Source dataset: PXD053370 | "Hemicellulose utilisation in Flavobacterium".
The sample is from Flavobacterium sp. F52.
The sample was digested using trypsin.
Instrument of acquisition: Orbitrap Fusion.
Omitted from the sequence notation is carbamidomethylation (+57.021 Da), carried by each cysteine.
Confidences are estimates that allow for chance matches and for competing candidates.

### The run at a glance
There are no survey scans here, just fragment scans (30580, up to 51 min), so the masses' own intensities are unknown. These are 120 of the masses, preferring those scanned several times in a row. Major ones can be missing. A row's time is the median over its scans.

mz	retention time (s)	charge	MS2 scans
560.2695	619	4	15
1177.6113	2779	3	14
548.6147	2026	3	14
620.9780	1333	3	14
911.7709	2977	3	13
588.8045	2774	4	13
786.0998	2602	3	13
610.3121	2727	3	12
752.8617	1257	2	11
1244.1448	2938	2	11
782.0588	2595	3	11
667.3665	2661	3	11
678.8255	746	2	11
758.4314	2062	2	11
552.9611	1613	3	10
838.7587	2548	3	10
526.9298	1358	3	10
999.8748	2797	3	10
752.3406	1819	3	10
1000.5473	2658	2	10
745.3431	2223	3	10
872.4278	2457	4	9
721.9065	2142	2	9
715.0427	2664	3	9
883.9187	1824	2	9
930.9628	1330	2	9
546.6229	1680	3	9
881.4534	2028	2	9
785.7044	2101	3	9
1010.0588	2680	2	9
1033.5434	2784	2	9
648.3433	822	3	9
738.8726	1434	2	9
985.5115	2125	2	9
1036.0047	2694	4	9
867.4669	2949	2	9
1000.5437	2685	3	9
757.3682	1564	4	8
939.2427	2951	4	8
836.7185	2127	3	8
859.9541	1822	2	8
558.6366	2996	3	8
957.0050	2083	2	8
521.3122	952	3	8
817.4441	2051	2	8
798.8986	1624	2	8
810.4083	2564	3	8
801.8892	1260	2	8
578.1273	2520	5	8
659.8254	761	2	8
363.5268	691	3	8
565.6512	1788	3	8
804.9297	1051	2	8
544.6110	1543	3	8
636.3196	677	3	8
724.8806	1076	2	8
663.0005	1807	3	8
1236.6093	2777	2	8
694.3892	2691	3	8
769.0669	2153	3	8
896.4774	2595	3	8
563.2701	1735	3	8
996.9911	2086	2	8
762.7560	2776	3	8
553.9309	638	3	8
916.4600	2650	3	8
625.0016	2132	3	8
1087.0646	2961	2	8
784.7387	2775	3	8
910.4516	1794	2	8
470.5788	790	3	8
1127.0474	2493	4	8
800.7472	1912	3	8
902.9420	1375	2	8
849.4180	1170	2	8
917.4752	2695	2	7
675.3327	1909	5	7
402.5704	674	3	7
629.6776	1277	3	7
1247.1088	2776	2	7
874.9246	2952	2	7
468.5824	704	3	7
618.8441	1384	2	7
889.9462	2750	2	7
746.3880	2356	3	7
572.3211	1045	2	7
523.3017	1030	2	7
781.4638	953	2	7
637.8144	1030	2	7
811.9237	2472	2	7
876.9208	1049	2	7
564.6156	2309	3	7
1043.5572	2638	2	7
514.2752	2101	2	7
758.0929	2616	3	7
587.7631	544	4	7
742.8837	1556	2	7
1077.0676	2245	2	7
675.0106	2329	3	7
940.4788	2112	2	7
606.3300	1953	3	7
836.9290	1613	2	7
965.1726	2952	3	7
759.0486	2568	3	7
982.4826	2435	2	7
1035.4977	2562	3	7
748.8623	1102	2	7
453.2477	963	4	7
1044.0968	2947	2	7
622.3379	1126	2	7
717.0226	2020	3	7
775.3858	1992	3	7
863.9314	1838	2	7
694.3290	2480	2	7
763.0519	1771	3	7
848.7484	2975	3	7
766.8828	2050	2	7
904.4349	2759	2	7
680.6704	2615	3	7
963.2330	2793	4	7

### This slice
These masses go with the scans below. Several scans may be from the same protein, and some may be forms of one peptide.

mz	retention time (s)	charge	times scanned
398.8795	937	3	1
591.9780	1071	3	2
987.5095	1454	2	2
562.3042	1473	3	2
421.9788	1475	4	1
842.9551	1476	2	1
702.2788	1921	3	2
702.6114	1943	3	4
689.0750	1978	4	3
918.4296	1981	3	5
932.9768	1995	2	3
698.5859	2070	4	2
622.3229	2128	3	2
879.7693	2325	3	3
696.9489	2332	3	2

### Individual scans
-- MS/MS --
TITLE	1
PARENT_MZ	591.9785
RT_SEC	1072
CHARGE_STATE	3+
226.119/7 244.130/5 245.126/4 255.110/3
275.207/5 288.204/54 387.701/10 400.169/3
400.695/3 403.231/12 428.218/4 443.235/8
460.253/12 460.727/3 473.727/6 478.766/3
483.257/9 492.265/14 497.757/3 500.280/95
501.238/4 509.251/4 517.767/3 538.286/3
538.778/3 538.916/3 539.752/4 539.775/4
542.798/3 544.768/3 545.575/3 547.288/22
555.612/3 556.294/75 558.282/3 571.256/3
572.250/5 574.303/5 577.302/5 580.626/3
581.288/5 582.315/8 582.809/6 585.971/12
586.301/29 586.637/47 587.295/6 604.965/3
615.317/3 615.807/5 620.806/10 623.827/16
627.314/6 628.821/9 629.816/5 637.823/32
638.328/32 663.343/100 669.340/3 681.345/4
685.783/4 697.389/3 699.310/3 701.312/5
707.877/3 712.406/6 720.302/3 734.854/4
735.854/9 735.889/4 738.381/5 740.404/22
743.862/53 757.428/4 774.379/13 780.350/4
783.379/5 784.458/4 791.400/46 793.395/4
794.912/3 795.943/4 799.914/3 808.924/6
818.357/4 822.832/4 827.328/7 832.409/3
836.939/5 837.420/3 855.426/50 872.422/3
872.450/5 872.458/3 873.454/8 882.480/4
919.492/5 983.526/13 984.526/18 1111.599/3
Putative peptide: TGQRPSIDKQYPDLR, 0.99
Protein: N6-adenine-specific DNA methylase (SAMN02927916_1435, A0ABY0LHX8, Flavobacterium anhuiense)
Peak labels:
288.204,y2
403.231,y3
500.280,y4
663.343,y5
791.400,y6
919.492,y7
460.253,y7^2
517.767,y8^2
574.303,y9^2
836.939,y14^2
443.235,b4
627.314,b6
740.404,b7
855.426,b8
428.218,b8^2
983.526,b9
492.265,b9^2
1111.599,b10
556.294,b10^2
637.823,b11^2
743.862,b13^2
483.257,y4-17
774.379,y6-17
509.251,y8-17^2
735.889,y12-17^2
799.914,y13-17^2
837.420,b8-18
547.288,b10-18^2
628.821,b11-18^2
734.854,b13-18^2
712.406,a7
585.971,prec-18^3
586.301,prec-17^3
244.130,internal-DK
586.637,prec-17^3 13C
638.328,b11^2 13C

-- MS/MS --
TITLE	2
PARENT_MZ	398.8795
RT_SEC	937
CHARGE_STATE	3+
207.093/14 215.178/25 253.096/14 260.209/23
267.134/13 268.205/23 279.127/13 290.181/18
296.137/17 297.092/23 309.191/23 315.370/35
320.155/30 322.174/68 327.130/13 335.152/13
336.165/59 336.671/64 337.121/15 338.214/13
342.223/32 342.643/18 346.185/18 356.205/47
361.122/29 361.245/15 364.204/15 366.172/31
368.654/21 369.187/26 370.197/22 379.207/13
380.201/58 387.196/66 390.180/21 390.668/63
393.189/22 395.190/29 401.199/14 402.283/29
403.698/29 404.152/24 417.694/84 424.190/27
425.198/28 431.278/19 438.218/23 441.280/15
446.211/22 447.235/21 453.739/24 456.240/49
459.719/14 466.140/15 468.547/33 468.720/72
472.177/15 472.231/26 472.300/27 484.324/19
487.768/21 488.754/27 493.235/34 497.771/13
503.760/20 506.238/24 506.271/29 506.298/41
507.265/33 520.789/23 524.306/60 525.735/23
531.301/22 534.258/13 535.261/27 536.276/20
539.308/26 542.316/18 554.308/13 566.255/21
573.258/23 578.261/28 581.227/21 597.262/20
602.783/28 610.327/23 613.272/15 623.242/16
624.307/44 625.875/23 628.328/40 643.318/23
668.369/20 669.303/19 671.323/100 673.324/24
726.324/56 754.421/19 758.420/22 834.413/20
Putative peptide: TREFHYTIK, 0.95
Protein: N6-adenine-specific DNA methylase (SAMN02927916_1435, A0ABY0LHX8, Flavobacterium anhuiense)
Peak labels:
361.245,y3
524.306,y4
387.196,b3
534.258,b4
671.323,b5
336.165,b5^2
417.694,b6^2
506.298,y4-18
322.174,y5-18^2
369.187,b3-18
506.271,a4

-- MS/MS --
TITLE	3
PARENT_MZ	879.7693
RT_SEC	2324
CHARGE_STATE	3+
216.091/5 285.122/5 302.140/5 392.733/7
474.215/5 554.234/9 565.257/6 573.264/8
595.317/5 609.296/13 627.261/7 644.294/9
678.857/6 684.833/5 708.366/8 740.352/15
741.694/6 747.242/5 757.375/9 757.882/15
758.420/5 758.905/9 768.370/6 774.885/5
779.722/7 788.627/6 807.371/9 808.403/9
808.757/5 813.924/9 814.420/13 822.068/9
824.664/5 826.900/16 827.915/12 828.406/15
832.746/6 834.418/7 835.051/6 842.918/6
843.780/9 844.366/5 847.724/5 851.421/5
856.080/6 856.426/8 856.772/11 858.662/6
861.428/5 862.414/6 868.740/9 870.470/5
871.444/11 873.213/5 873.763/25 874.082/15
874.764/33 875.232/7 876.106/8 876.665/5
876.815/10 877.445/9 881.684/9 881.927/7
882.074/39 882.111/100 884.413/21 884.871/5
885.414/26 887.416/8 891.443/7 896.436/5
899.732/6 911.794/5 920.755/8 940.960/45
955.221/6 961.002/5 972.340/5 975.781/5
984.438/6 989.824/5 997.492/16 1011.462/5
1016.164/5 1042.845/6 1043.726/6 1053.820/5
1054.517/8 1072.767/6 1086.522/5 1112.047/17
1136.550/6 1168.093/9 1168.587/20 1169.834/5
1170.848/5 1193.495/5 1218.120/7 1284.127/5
Putative peptide: unassigned

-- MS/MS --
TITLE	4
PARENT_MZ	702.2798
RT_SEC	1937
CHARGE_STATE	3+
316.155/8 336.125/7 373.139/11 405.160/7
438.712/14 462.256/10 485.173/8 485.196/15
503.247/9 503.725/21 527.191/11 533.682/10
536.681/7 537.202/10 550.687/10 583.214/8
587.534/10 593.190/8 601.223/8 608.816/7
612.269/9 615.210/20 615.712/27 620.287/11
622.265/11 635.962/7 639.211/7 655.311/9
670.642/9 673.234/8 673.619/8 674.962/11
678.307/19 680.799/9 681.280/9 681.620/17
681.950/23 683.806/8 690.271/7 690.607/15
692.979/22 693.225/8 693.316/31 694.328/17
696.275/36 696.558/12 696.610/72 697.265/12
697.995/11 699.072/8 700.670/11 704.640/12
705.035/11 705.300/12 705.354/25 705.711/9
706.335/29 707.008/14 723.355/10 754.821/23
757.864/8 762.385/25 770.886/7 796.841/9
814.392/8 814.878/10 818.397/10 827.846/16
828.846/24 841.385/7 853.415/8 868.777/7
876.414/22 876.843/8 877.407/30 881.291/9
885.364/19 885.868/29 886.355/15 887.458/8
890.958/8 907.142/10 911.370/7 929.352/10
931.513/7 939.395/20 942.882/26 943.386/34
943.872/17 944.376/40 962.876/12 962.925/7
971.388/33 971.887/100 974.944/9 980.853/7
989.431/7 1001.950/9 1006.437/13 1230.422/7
Putative peptide: YGDDFM[+15.9949]HSMENGGWDLSK, 0.95
Peak labels:
462.256,y4
705.354,y6
762.385,y7
876.414,y8
438.712,y8^2
612.269,y11^2
680.799,y12^2
827.846,y14^2
885.364,y15^2
942.882,y16^2
971.388,y17^2
336.125,b3
485.173,b8^2
550.687,b9^2
615.210,b10^2
316.155,y5-17^2
876.843,y15-17^2
939.395,y17-64^2
962.876,y17-17^2
696.275,prec-18^3
696.610,prec-17^3
615.712,b10^2 13C
885.868,y15^2 13C
943.386,y16^2 13C

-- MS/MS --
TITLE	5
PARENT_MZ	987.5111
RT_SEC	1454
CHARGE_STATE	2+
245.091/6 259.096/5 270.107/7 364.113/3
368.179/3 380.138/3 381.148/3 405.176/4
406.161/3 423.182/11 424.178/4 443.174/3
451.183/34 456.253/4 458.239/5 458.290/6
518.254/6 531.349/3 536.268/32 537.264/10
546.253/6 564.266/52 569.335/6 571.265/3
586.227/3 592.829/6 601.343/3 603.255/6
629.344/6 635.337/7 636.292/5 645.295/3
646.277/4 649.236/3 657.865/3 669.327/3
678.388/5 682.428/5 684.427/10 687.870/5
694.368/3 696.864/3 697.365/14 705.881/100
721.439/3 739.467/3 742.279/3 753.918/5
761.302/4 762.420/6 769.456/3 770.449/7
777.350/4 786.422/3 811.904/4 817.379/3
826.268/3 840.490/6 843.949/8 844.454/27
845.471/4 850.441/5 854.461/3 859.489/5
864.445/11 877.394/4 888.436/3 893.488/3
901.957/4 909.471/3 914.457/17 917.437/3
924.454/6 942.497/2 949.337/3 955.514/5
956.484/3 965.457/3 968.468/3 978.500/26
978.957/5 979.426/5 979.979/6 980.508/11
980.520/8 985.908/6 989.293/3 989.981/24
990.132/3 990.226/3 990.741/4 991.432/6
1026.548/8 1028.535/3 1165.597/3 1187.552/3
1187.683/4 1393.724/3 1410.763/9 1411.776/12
Putative peptide: ATDYIPESEKASIIAHTK, 0.99
Protein: Azurin-2 (BB050_00226, A0AAC9CWR8, Flavobacterium anhuiense)
Peak labels:
456.253,y4
569.335,y5
682.428,y6
769.456,y7
840.490,y8
592.829,y11^2
1410.763,y13
705.881,y13^2
762.420,y14^2
843.949,y15^2
451.183,b4
564.266,b5
877.394,b8
914.457,b17^2
1393.724,y13-17
697.365,y13-17^2
753.918,y14-17^2
270.107,b3-18
546.253,b5-18
1187.552,b11-18
536.268,a5
978.500,prec-18^2
443.174,internal-PESE
1411.776,y13 13C

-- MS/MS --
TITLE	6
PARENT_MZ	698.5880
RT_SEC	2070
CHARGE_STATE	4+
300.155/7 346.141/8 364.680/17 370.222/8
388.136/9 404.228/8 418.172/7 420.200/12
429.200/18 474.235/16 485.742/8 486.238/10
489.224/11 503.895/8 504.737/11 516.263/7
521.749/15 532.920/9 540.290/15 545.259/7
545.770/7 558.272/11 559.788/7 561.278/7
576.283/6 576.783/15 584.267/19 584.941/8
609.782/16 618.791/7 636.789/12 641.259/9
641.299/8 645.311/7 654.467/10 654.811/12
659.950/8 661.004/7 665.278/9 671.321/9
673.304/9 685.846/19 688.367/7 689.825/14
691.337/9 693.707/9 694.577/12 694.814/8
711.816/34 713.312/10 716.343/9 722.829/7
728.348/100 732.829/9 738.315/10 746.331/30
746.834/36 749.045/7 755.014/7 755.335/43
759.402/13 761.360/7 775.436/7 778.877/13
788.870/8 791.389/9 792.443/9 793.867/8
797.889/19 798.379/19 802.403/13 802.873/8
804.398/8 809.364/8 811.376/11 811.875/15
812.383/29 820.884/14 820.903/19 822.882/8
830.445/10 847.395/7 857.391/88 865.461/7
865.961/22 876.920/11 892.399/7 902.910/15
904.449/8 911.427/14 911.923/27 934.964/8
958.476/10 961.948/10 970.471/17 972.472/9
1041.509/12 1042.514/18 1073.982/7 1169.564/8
Putative peptide: unknown

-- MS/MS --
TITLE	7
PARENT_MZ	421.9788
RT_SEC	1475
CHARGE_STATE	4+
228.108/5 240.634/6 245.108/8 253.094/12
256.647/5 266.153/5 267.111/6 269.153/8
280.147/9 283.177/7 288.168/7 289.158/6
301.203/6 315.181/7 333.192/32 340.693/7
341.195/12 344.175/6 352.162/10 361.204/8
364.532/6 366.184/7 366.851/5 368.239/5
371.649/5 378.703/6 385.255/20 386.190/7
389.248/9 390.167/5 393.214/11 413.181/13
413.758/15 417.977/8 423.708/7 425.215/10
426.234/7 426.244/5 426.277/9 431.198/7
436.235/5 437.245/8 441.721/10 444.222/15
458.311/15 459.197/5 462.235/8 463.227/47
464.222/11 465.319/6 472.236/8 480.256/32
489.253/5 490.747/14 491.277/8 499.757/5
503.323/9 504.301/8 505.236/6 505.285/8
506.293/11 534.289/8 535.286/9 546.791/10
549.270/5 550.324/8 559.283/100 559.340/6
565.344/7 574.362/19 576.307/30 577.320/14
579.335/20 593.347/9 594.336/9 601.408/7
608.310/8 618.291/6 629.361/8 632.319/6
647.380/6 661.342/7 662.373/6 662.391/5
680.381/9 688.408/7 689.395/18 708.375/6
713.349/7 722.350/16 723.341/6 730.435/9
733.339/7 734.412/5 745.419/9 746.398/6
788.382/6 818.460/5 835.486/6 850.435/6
Putative peptide: KVHDLLEKYPEWK, 0.99
Peak labels:
333.192,y2
462.235,y3
559.283,y4
280.147,y4^2
722.350,y5
850.435,y6
546.791,y8^2
480.256,b4
240.634,b4^2
593.347,b5
315.181,y2-18
444.222,y3-18
463.227,b4-17
576.307,b5-17
288.168,b5-18^2
688.408,b6-18
689.395,b6-17
565.344,a5
352.162,internal-VHD
390.167,internal-YPE
413.181,internal-PEW
534.289,internal-LEKY

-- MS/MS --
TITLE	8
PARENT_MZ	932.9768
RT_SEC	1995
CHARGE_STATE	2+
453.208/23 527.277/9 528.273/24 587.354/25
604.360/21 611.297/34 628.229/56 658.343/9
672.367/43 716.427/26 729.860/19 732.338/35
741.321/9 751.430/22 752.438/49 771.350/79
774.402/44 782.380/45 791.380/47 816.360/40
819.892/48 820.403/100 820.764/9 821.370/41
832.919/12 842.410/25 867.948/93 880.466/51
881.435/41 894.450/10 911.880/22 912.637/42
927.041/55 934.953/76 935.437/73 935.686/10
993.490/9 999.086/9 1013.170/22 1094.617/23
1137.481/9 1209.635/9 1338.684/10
Putative peptide: LLGGGEEDTIEFTIDKK, 0.70 or LIGGGEEDTIEFTIDKK, 0.30
The I/L forms fit the peaks equally well.
Protein: Azurin-2 (BB050_00226, A0AAC9CWR8, Flavobacterium anhuiense)
Peak labels (top candidate):
604.360,y5
751.430,y6
880.466,y7
1094.617,y9
1209.635,y10
1338.684,y11
791.380,y14^2
819.892,y15^2
527.277,b6
771.350,b8
782.380,y14-18^2

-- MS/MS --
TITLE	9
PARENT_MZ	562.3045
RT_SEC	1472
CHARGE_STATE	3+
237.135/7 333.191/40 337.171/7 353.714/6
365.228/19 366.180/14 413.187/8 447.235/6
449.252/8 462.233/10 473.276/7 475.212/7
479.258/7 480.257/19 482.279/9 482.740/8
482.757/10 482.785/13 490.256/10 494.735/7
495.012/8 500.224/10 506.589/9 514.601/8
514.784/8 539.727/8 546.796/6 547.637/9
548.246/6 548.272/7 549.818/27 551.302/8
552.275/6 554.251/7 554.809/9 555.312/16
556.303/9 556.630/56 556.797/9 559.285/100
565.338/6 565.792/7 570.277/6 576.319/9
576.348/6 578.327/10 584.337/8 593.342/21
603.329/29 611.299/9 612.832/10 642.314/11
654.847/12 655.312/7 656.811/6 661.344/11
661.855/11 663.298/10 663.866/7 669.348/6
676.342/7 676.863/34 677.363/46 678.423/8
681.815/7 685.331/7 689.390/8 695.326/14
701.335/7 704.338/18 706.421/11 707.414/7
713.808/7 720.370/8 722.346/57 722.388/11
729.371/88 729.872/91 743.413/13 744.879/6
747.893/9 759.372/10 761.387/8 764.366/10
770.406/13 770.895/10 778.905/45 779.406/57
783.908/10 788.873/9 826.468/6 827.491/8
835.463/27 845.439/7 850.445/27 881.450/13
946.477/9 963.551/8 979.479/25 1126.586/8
The same neutral mass as scan 7, at another charge and at about the same time. Shared peaks include scan 7's b4, b5, y2, y3, y4, y5, y6 and y8^2.
Putative peptide: KVHDLLEKYPEWK, 0.99
Peak labels:
333.191,y2
462.233,y3
559.285,y4
722.346,y5
850.445,y6
979.479,y7
546.796,y8^2
603.329,y9^2
729.371,y11^2
778.905,y12^2
365.228,b3
480.257,b4
593.342,b5
706.421,b6
353.714,b6^2
835.463,b7
963.551,b8
482.279,b8^2
676.863,b11^2
704.338,y5-18
720.370,y11-18^2
576.319,b5-17
689.390,b6-17
473.276,b8-18^2
554.809,b9-18^2
761.387,b12-17^2
678.423,a6
556.303,prec-18^3
556.630,prec-17^3
237.135,internal-VH
479.258,internal-HDLL
677.363,b11^2 13C
729.872,y11^2 13C
779.406,y12^2 13C

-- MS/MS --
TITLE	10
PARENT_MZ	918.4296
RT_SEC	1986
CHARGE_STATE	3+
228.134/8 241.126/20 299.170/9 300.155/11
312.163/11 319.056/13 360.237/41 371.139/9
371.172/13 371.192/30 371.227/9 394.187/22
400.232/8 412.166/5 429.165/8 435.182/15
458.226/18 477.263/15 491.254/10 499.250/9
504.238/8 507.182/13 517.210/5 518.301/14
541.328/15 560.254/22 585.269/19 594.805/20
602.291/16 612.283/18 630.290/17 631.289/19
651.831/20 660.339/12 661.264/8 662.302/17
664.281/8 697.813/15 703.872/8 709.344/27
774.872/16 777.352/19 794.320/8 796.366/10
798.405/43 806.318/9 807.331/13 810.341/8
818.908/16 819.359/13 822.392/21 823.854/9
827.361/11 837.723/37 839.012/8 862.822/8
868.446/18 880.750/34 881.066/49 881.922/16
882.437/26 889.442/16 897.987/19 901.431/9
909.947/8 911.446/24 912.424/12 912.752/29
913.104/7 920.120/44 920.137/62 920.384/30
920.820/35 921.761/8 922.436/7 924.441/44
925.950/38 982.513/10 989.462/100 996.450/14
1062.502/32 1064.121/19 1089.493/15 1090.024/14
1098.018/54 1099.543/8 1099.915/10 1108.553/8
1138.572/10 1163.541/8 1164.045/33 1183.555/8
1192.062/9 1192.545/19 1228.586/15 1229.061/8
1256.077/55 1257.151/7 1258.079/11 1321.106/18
Putative peptide: IEGAGMAFESETIDYGTIAHNADGKR, 0.99
Peak labels:
360.237,y3
660.339,y6
868.446,y8
651.831,y12^2
709.344,y13^2
924.441,y17^2
1062.502,y19^2
1098.018,y20^2
1163.541,y21^2
1192.062,y22^2
1256.077,y24^2
837.723,y24^3
300.155,b3
371.192,b4
630.290,b7
777.352,b8
1089.493,y20-17^2
1183.555,y22-17^2
612.283,b7-18
912.424,prec-18^3
912.752,prec-17^3

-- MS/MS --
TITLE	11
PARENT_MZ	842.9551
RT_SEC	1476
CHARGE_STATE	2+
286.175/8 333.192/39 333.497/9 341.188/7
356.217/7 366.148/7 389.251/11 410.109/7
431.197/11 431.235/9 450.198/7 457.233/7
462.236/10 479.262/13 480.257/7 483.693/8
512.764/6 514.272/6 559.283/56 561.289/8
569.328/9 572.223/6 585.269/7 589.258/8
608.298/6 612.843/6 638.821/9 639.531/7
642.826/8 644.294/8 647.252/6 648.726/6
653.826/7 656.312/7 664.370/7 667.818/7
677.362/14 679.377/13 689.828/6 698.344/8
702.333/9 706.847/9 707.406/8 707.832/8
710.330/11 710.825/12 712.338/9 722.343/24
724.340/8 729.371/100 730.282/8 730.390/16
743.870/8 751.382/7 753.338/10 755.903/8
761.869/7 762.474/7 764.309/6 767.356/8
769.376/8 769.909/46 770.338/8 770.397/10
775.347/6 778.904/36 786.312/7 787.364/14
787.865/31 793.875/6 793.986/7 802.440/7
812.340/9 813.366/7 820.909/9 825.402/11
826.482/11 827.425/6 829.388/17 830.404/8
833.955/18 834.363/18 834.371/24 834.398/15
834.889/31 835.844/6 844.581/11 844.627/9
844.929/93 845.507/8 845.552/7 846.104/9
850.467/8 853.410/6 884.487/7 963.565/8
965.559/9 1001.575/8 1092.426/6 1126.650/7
The same neutral mass as scan 9, at another charge and at about the same time. Recurring here: that scan's b4, b8, y2, y3, y4, y5, y11^2 and y12^2.
Putative peptide: KVHDLLEKYPEWK, 0.99
Peak labels:
333.192,y2
462.236,y3
559.283,y4
722.343,y5
729.371,y11^2
778.904,y12^2
480.257,b4
963.565,b8
769.909,b12^2
770.397,y12-17^2
833.955,prec-18^2
356.217,internal-LLE
479.262,internal-HDLL

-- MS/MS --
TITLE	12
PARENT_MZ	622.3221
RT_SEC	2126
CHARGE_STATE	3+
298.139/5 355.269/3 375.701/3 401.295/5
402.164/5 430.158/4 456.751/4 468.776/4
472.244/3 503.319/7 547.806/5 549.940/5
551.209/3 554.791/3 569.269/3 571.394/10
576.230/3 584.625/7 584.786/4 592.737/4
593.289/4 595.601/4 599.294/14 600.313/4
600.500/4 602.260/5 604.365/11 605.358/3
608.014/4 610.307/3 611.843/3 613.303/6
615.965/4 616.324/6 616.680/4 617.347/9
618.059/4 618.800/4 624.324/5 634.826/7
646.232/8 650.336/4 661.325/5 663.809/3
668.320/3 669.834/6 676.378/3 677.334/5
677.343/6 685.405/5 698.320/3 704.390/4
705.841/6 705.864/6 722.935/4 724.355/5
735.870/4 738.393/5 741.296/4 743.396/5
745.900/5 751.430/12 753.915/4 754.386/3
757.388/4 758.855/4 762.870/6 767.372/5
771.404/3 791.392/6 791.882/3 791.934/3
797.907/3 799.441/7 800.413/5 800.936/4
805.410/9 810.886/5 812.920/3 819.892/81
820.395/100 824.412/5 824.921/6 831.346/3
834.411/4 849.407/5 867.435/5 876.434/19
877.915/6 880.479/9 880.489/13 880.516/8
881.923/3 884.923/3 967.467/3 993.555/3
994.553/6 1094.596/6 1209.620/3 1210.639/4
Putative peptide: LLGGGEEDTIEFTIDKK, 0.70 or LIGGGEEDTIEFTIDKK, 0.30
The I/L forms fit the peaks equally well.
Protein: Azurin-2 (BB050_00226, A0AAC9CWR8, Flavobacterium anhuiense)
Peak labels (top candidate):
503.319,y4
604.365,y5
751.430,y6
880.479,y7
993.555,y8
1094.596,y9
547.806,y9^2
1209.620,y10
669.834,y11^2
762.870,y13^2
791.392,y14^2
819.892,y15^2
876.434,y16^2
584.625,y16^3
661.325,y11-17^2
810.886,y15-18^2
867.435,y16-18^2
967.467,b10-18
616.324,prec-18^3
820.395,y15^2 13C

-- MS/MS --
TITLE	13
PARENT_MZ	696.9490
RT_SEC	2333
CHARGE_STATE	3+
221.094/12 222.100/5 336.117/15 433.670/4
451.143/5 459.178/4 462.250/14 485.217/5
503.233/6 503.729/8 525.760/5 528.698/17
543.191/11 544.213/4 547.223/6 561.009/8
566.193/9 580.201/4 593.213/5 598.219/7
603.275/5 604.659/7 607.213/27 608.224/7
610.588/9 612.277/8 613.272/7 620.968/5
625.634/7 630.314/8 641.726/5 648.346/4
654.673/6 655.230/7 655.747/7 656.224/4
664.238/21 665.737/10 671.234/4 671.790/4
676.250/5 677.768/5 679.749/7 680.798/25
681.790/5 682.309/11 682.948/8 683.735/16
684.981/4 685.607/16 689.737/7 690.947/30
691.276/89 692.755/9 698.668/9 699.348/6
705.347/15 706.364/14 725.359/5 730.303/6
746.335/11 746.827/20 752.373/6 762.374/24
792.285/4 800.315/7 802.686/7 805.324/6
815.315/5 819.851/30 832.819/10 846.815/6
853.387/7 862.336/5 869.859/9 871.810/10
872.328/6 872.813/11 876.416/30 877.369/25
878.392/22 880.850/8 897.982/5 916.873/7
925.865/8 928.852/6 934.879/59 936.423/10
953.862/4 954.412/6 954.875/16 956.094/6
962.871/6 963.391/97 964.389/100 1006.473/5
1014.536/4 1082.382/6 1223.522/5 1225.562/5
Compared with scan 4, the neutral mass is about 15.99 Da lighter. Shared peaks include scan 4's b3, y4, y6, y7, y8, y11^2 and y12^2. Moved by the same mass, divided by the ion's charge: scan 4's b10^2 to 607.213, y14^2 to 819.851, y15^2 to 877.369, y16^2 to 934.879, y17^2 to 963.391.
Putative peptide: YGDDFMHSMENGGWDLSK, 0.99
Peak labels:
462.250,y4
705.347,y6
762.374,y7
876.416,y8
503.233,y9^2
1223.522,y11
612.277,y11^2
680.798,y12^2
819.851,y14^2
877.369,y15^2
934.879,y16^2
963.391,y17^2
221.094,b2
336.117,b3
451.143,b4
598.219,b5
607.213,b10^2
664.238,b11^2
692.755,b12^2
871.810,b15^2
630.314,y5-18
603.275,y11-18^2
671.790,y12-18^2
925.865,y16-18^2
954.875,y17-17^2
580.201,b5-18
655.230,b11-18^2
683.735,b12-18^2
962.871,b17-18^2
690.947,prec-18^3
691.276,prec-17^3

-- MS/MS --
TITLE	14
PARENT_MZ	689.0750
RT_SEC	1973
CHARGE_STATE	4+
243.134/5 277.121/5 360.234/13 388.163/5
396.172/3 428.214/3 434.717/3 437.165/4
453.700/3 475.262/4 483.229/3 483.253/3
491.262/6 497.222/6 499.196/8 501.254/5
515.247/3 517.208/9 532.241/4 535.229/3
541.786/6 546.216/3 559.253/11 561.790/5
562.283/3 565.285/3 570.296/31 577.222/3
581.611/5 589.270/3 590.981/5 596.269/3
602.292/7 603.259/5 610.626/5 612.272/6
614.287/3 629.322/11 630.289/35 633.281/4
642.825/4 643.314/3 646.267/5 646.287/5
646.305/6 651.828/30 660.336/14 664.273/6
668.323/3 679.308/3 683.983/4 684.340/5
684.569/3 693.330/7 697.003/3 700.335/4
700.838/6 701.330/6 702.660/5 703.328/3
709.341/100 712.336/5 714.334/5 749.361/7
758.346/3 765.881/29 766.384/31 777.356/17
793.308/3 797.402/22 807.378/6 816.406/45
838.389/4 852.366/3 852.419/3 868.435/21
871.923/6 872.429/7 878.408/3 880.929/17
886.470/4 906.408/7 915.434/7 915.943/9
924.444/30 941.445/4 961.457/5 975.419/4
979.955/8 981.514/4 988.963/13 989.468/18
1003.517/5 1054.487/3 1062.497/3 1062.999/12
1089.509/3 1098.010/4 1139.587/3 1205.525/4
The same neutral mass as scan 10, at another charge and at about the same time. Shared peaks include that scan's y3, y6, y8, y12^2, y13^2, y17^2, y19^2 and y20^2.
Putative peptide: IEGAGMAFESETIDYGTIAHNADGKR, 0.99
Peak labels:
360.234,y3
475.262,y4
660.336,y6
797.402,y7
868.435,y8
434.717,y8^2
981.514,y9
491.262,y9^2
541.786,y10^2
1139.587,y11
570.296,y11^2
651.828,y12^2
709.341,y13^2
765.881,y14^2
816.406,y15^2
880.929,y16^2
924.444,y17^2
988.963,y18^2
1062.497,y19^2
1098.010,y20^2
614.287,y23^4
243.134,b2
428.214,b5
559.253,b6
630.289,b7
777.356,b8
643.314,y6-17
642.825,y12-18^2
700.335,y13-18^2
871.923,y16-18^2
915.434,y17-18^2
979.955,y18-18^2
1089.509,y20-17^2
612.272,b7-18
975.419,b10-18
602.292,a7
749.361,a8
684.569,prec-18^4
437.165,internal-DYGT
700.838,y13-18^2 13C
766.384,y14^2 13C
872.429,y16-18^2 13C
915.943,y17-18^2 13C
989.468,y18^2 13C

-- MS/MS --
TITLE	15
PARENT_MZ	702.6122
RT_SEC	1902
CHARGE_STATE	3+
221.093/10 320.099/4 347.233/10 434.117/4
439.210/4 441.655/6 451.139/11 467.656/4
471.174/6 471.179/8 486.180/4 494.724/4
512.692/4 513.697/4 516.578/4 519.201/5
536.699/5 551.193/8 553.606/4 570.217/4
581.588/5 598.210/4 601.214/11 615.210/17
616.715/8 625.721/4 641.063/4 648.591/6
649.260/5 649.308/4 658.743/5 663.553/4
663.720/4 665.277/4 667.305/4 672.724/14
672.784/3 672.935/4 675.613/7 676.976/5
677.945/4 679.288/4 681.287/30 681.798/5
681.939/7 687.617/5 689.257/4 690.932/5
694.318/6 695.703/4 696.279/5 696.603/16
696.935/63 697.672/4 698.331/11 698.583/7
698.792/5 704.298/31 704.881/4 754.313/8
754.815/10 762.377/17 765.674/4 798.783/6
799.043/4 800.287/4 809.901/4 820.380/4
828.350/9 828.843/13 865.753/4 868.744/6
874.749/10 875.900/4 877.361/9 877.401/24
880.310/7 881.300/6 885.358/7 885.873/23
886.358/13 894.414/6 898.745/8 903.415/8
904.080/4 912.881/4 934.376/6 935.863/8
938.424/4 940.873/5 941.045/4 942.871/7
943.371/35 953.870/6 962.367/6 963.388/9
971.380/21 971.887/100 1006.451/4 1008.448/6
Against scan 4, this peptide measures about 1.00 Da heavier. Recurring here: that scan's b10^2 and y7. Moved by the same mass, divided by the ion's charge: that scan's y8 to 877.401, y8^2 to 439.210, y12^2 to 681.287, y14^2 to 828.350, y15^2 to 885.873.
Putative peptide: YGDDFM[+15.9949]HSMEN[+0.9840]GGWDLSK, 0.85 or YGDDFMHSM[+15.9949]EN[+0.9840]GGWDLSK, 0.15
Too few site-determining ions to place the modification firmly.
Peak labels (top candidate):
347.233,y3
762.377,y7
877.401,y8
439.210,y8^2
1006.451,y9
681.287,y12^2
754.815,y13^2
828.350,y14^2
885.873,y15^2
943.371,y16^2
971.887,y17^2
221.093,b2
451.139,b4
598.210,b5
441.655,b7^2
615.210,b10^2
672.724,b11^2
880.310,b15^2
494.724,y9-18^2
672.784,y12-17^2
877.361,y15-17^2
934.376,y16-18^2
963.388,y17-17^2
663.720,b11-18^2
570.217,a5
696.603,prec-18^3
696.935,prec-17^3
519.201,internal-FM[+15.9949]HS

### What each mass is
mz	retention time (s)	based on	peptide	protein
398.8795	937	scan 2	TREFHYTIK	N6-adenine-specific DNA methylase (A0ABY0LHX8)
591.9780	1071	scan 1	TGQRPSIDKQYPDLR	N6-adenine-specific DNA methylase (A0ABY0LHX8)
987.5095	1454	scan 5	ATDYIPESEKASIIAHTK	Azurin-2 (A0AAC9CWR8)
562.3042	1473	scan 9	KVHDLLEKYPEWK	-
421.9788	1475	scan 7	KVHDLLEKYPEWK	-
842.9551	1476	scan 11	KVHDLLEKYPEWK	-
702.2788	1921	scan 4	YGDDFM[+15.9949]HSMENGGWDLSK	-
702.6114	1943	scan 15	YGDDFM[+15.9949]HSMEN[+0.9840]GGWDLSK (site uncertain)	-
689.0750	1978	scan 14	IEGAGMAFESETIDYGTIAHNADGKR	-
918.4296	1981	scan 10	IEGAGMAFESETIDYGTIAHNADGKR	-
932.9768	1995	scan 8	LLGGGEEDTIEFTIDKK (I or L uncertain)	Azurin-2 (A0AAC9CWR8)
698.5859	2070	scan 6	no label	-
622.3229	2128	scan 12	LLGGGEEDTIEFTIDKK (I or L uncertain)	Azurin-2 (A0AAC9CWR8)
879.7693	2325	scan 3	no label	-
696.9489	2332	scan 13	YGDDFMHSMENGGWDLSK	-

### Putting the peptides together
- Scans 1 and 2: 2 peptides of N6-adenine-specific DNA methylase (SAMN02927916_1435, A0ABY0LHX8, Flavobacterium anhuiense). These scans cover residues 127-141 and 250-258 of its 385 residues.
- Scans 5, 8 and 12: 2 peptides of Azurin-2 (BB050_00226, A0AAC9CWR8, Flavobacterium anhuiense). These scans cover residues 118-152 of its 175 residues.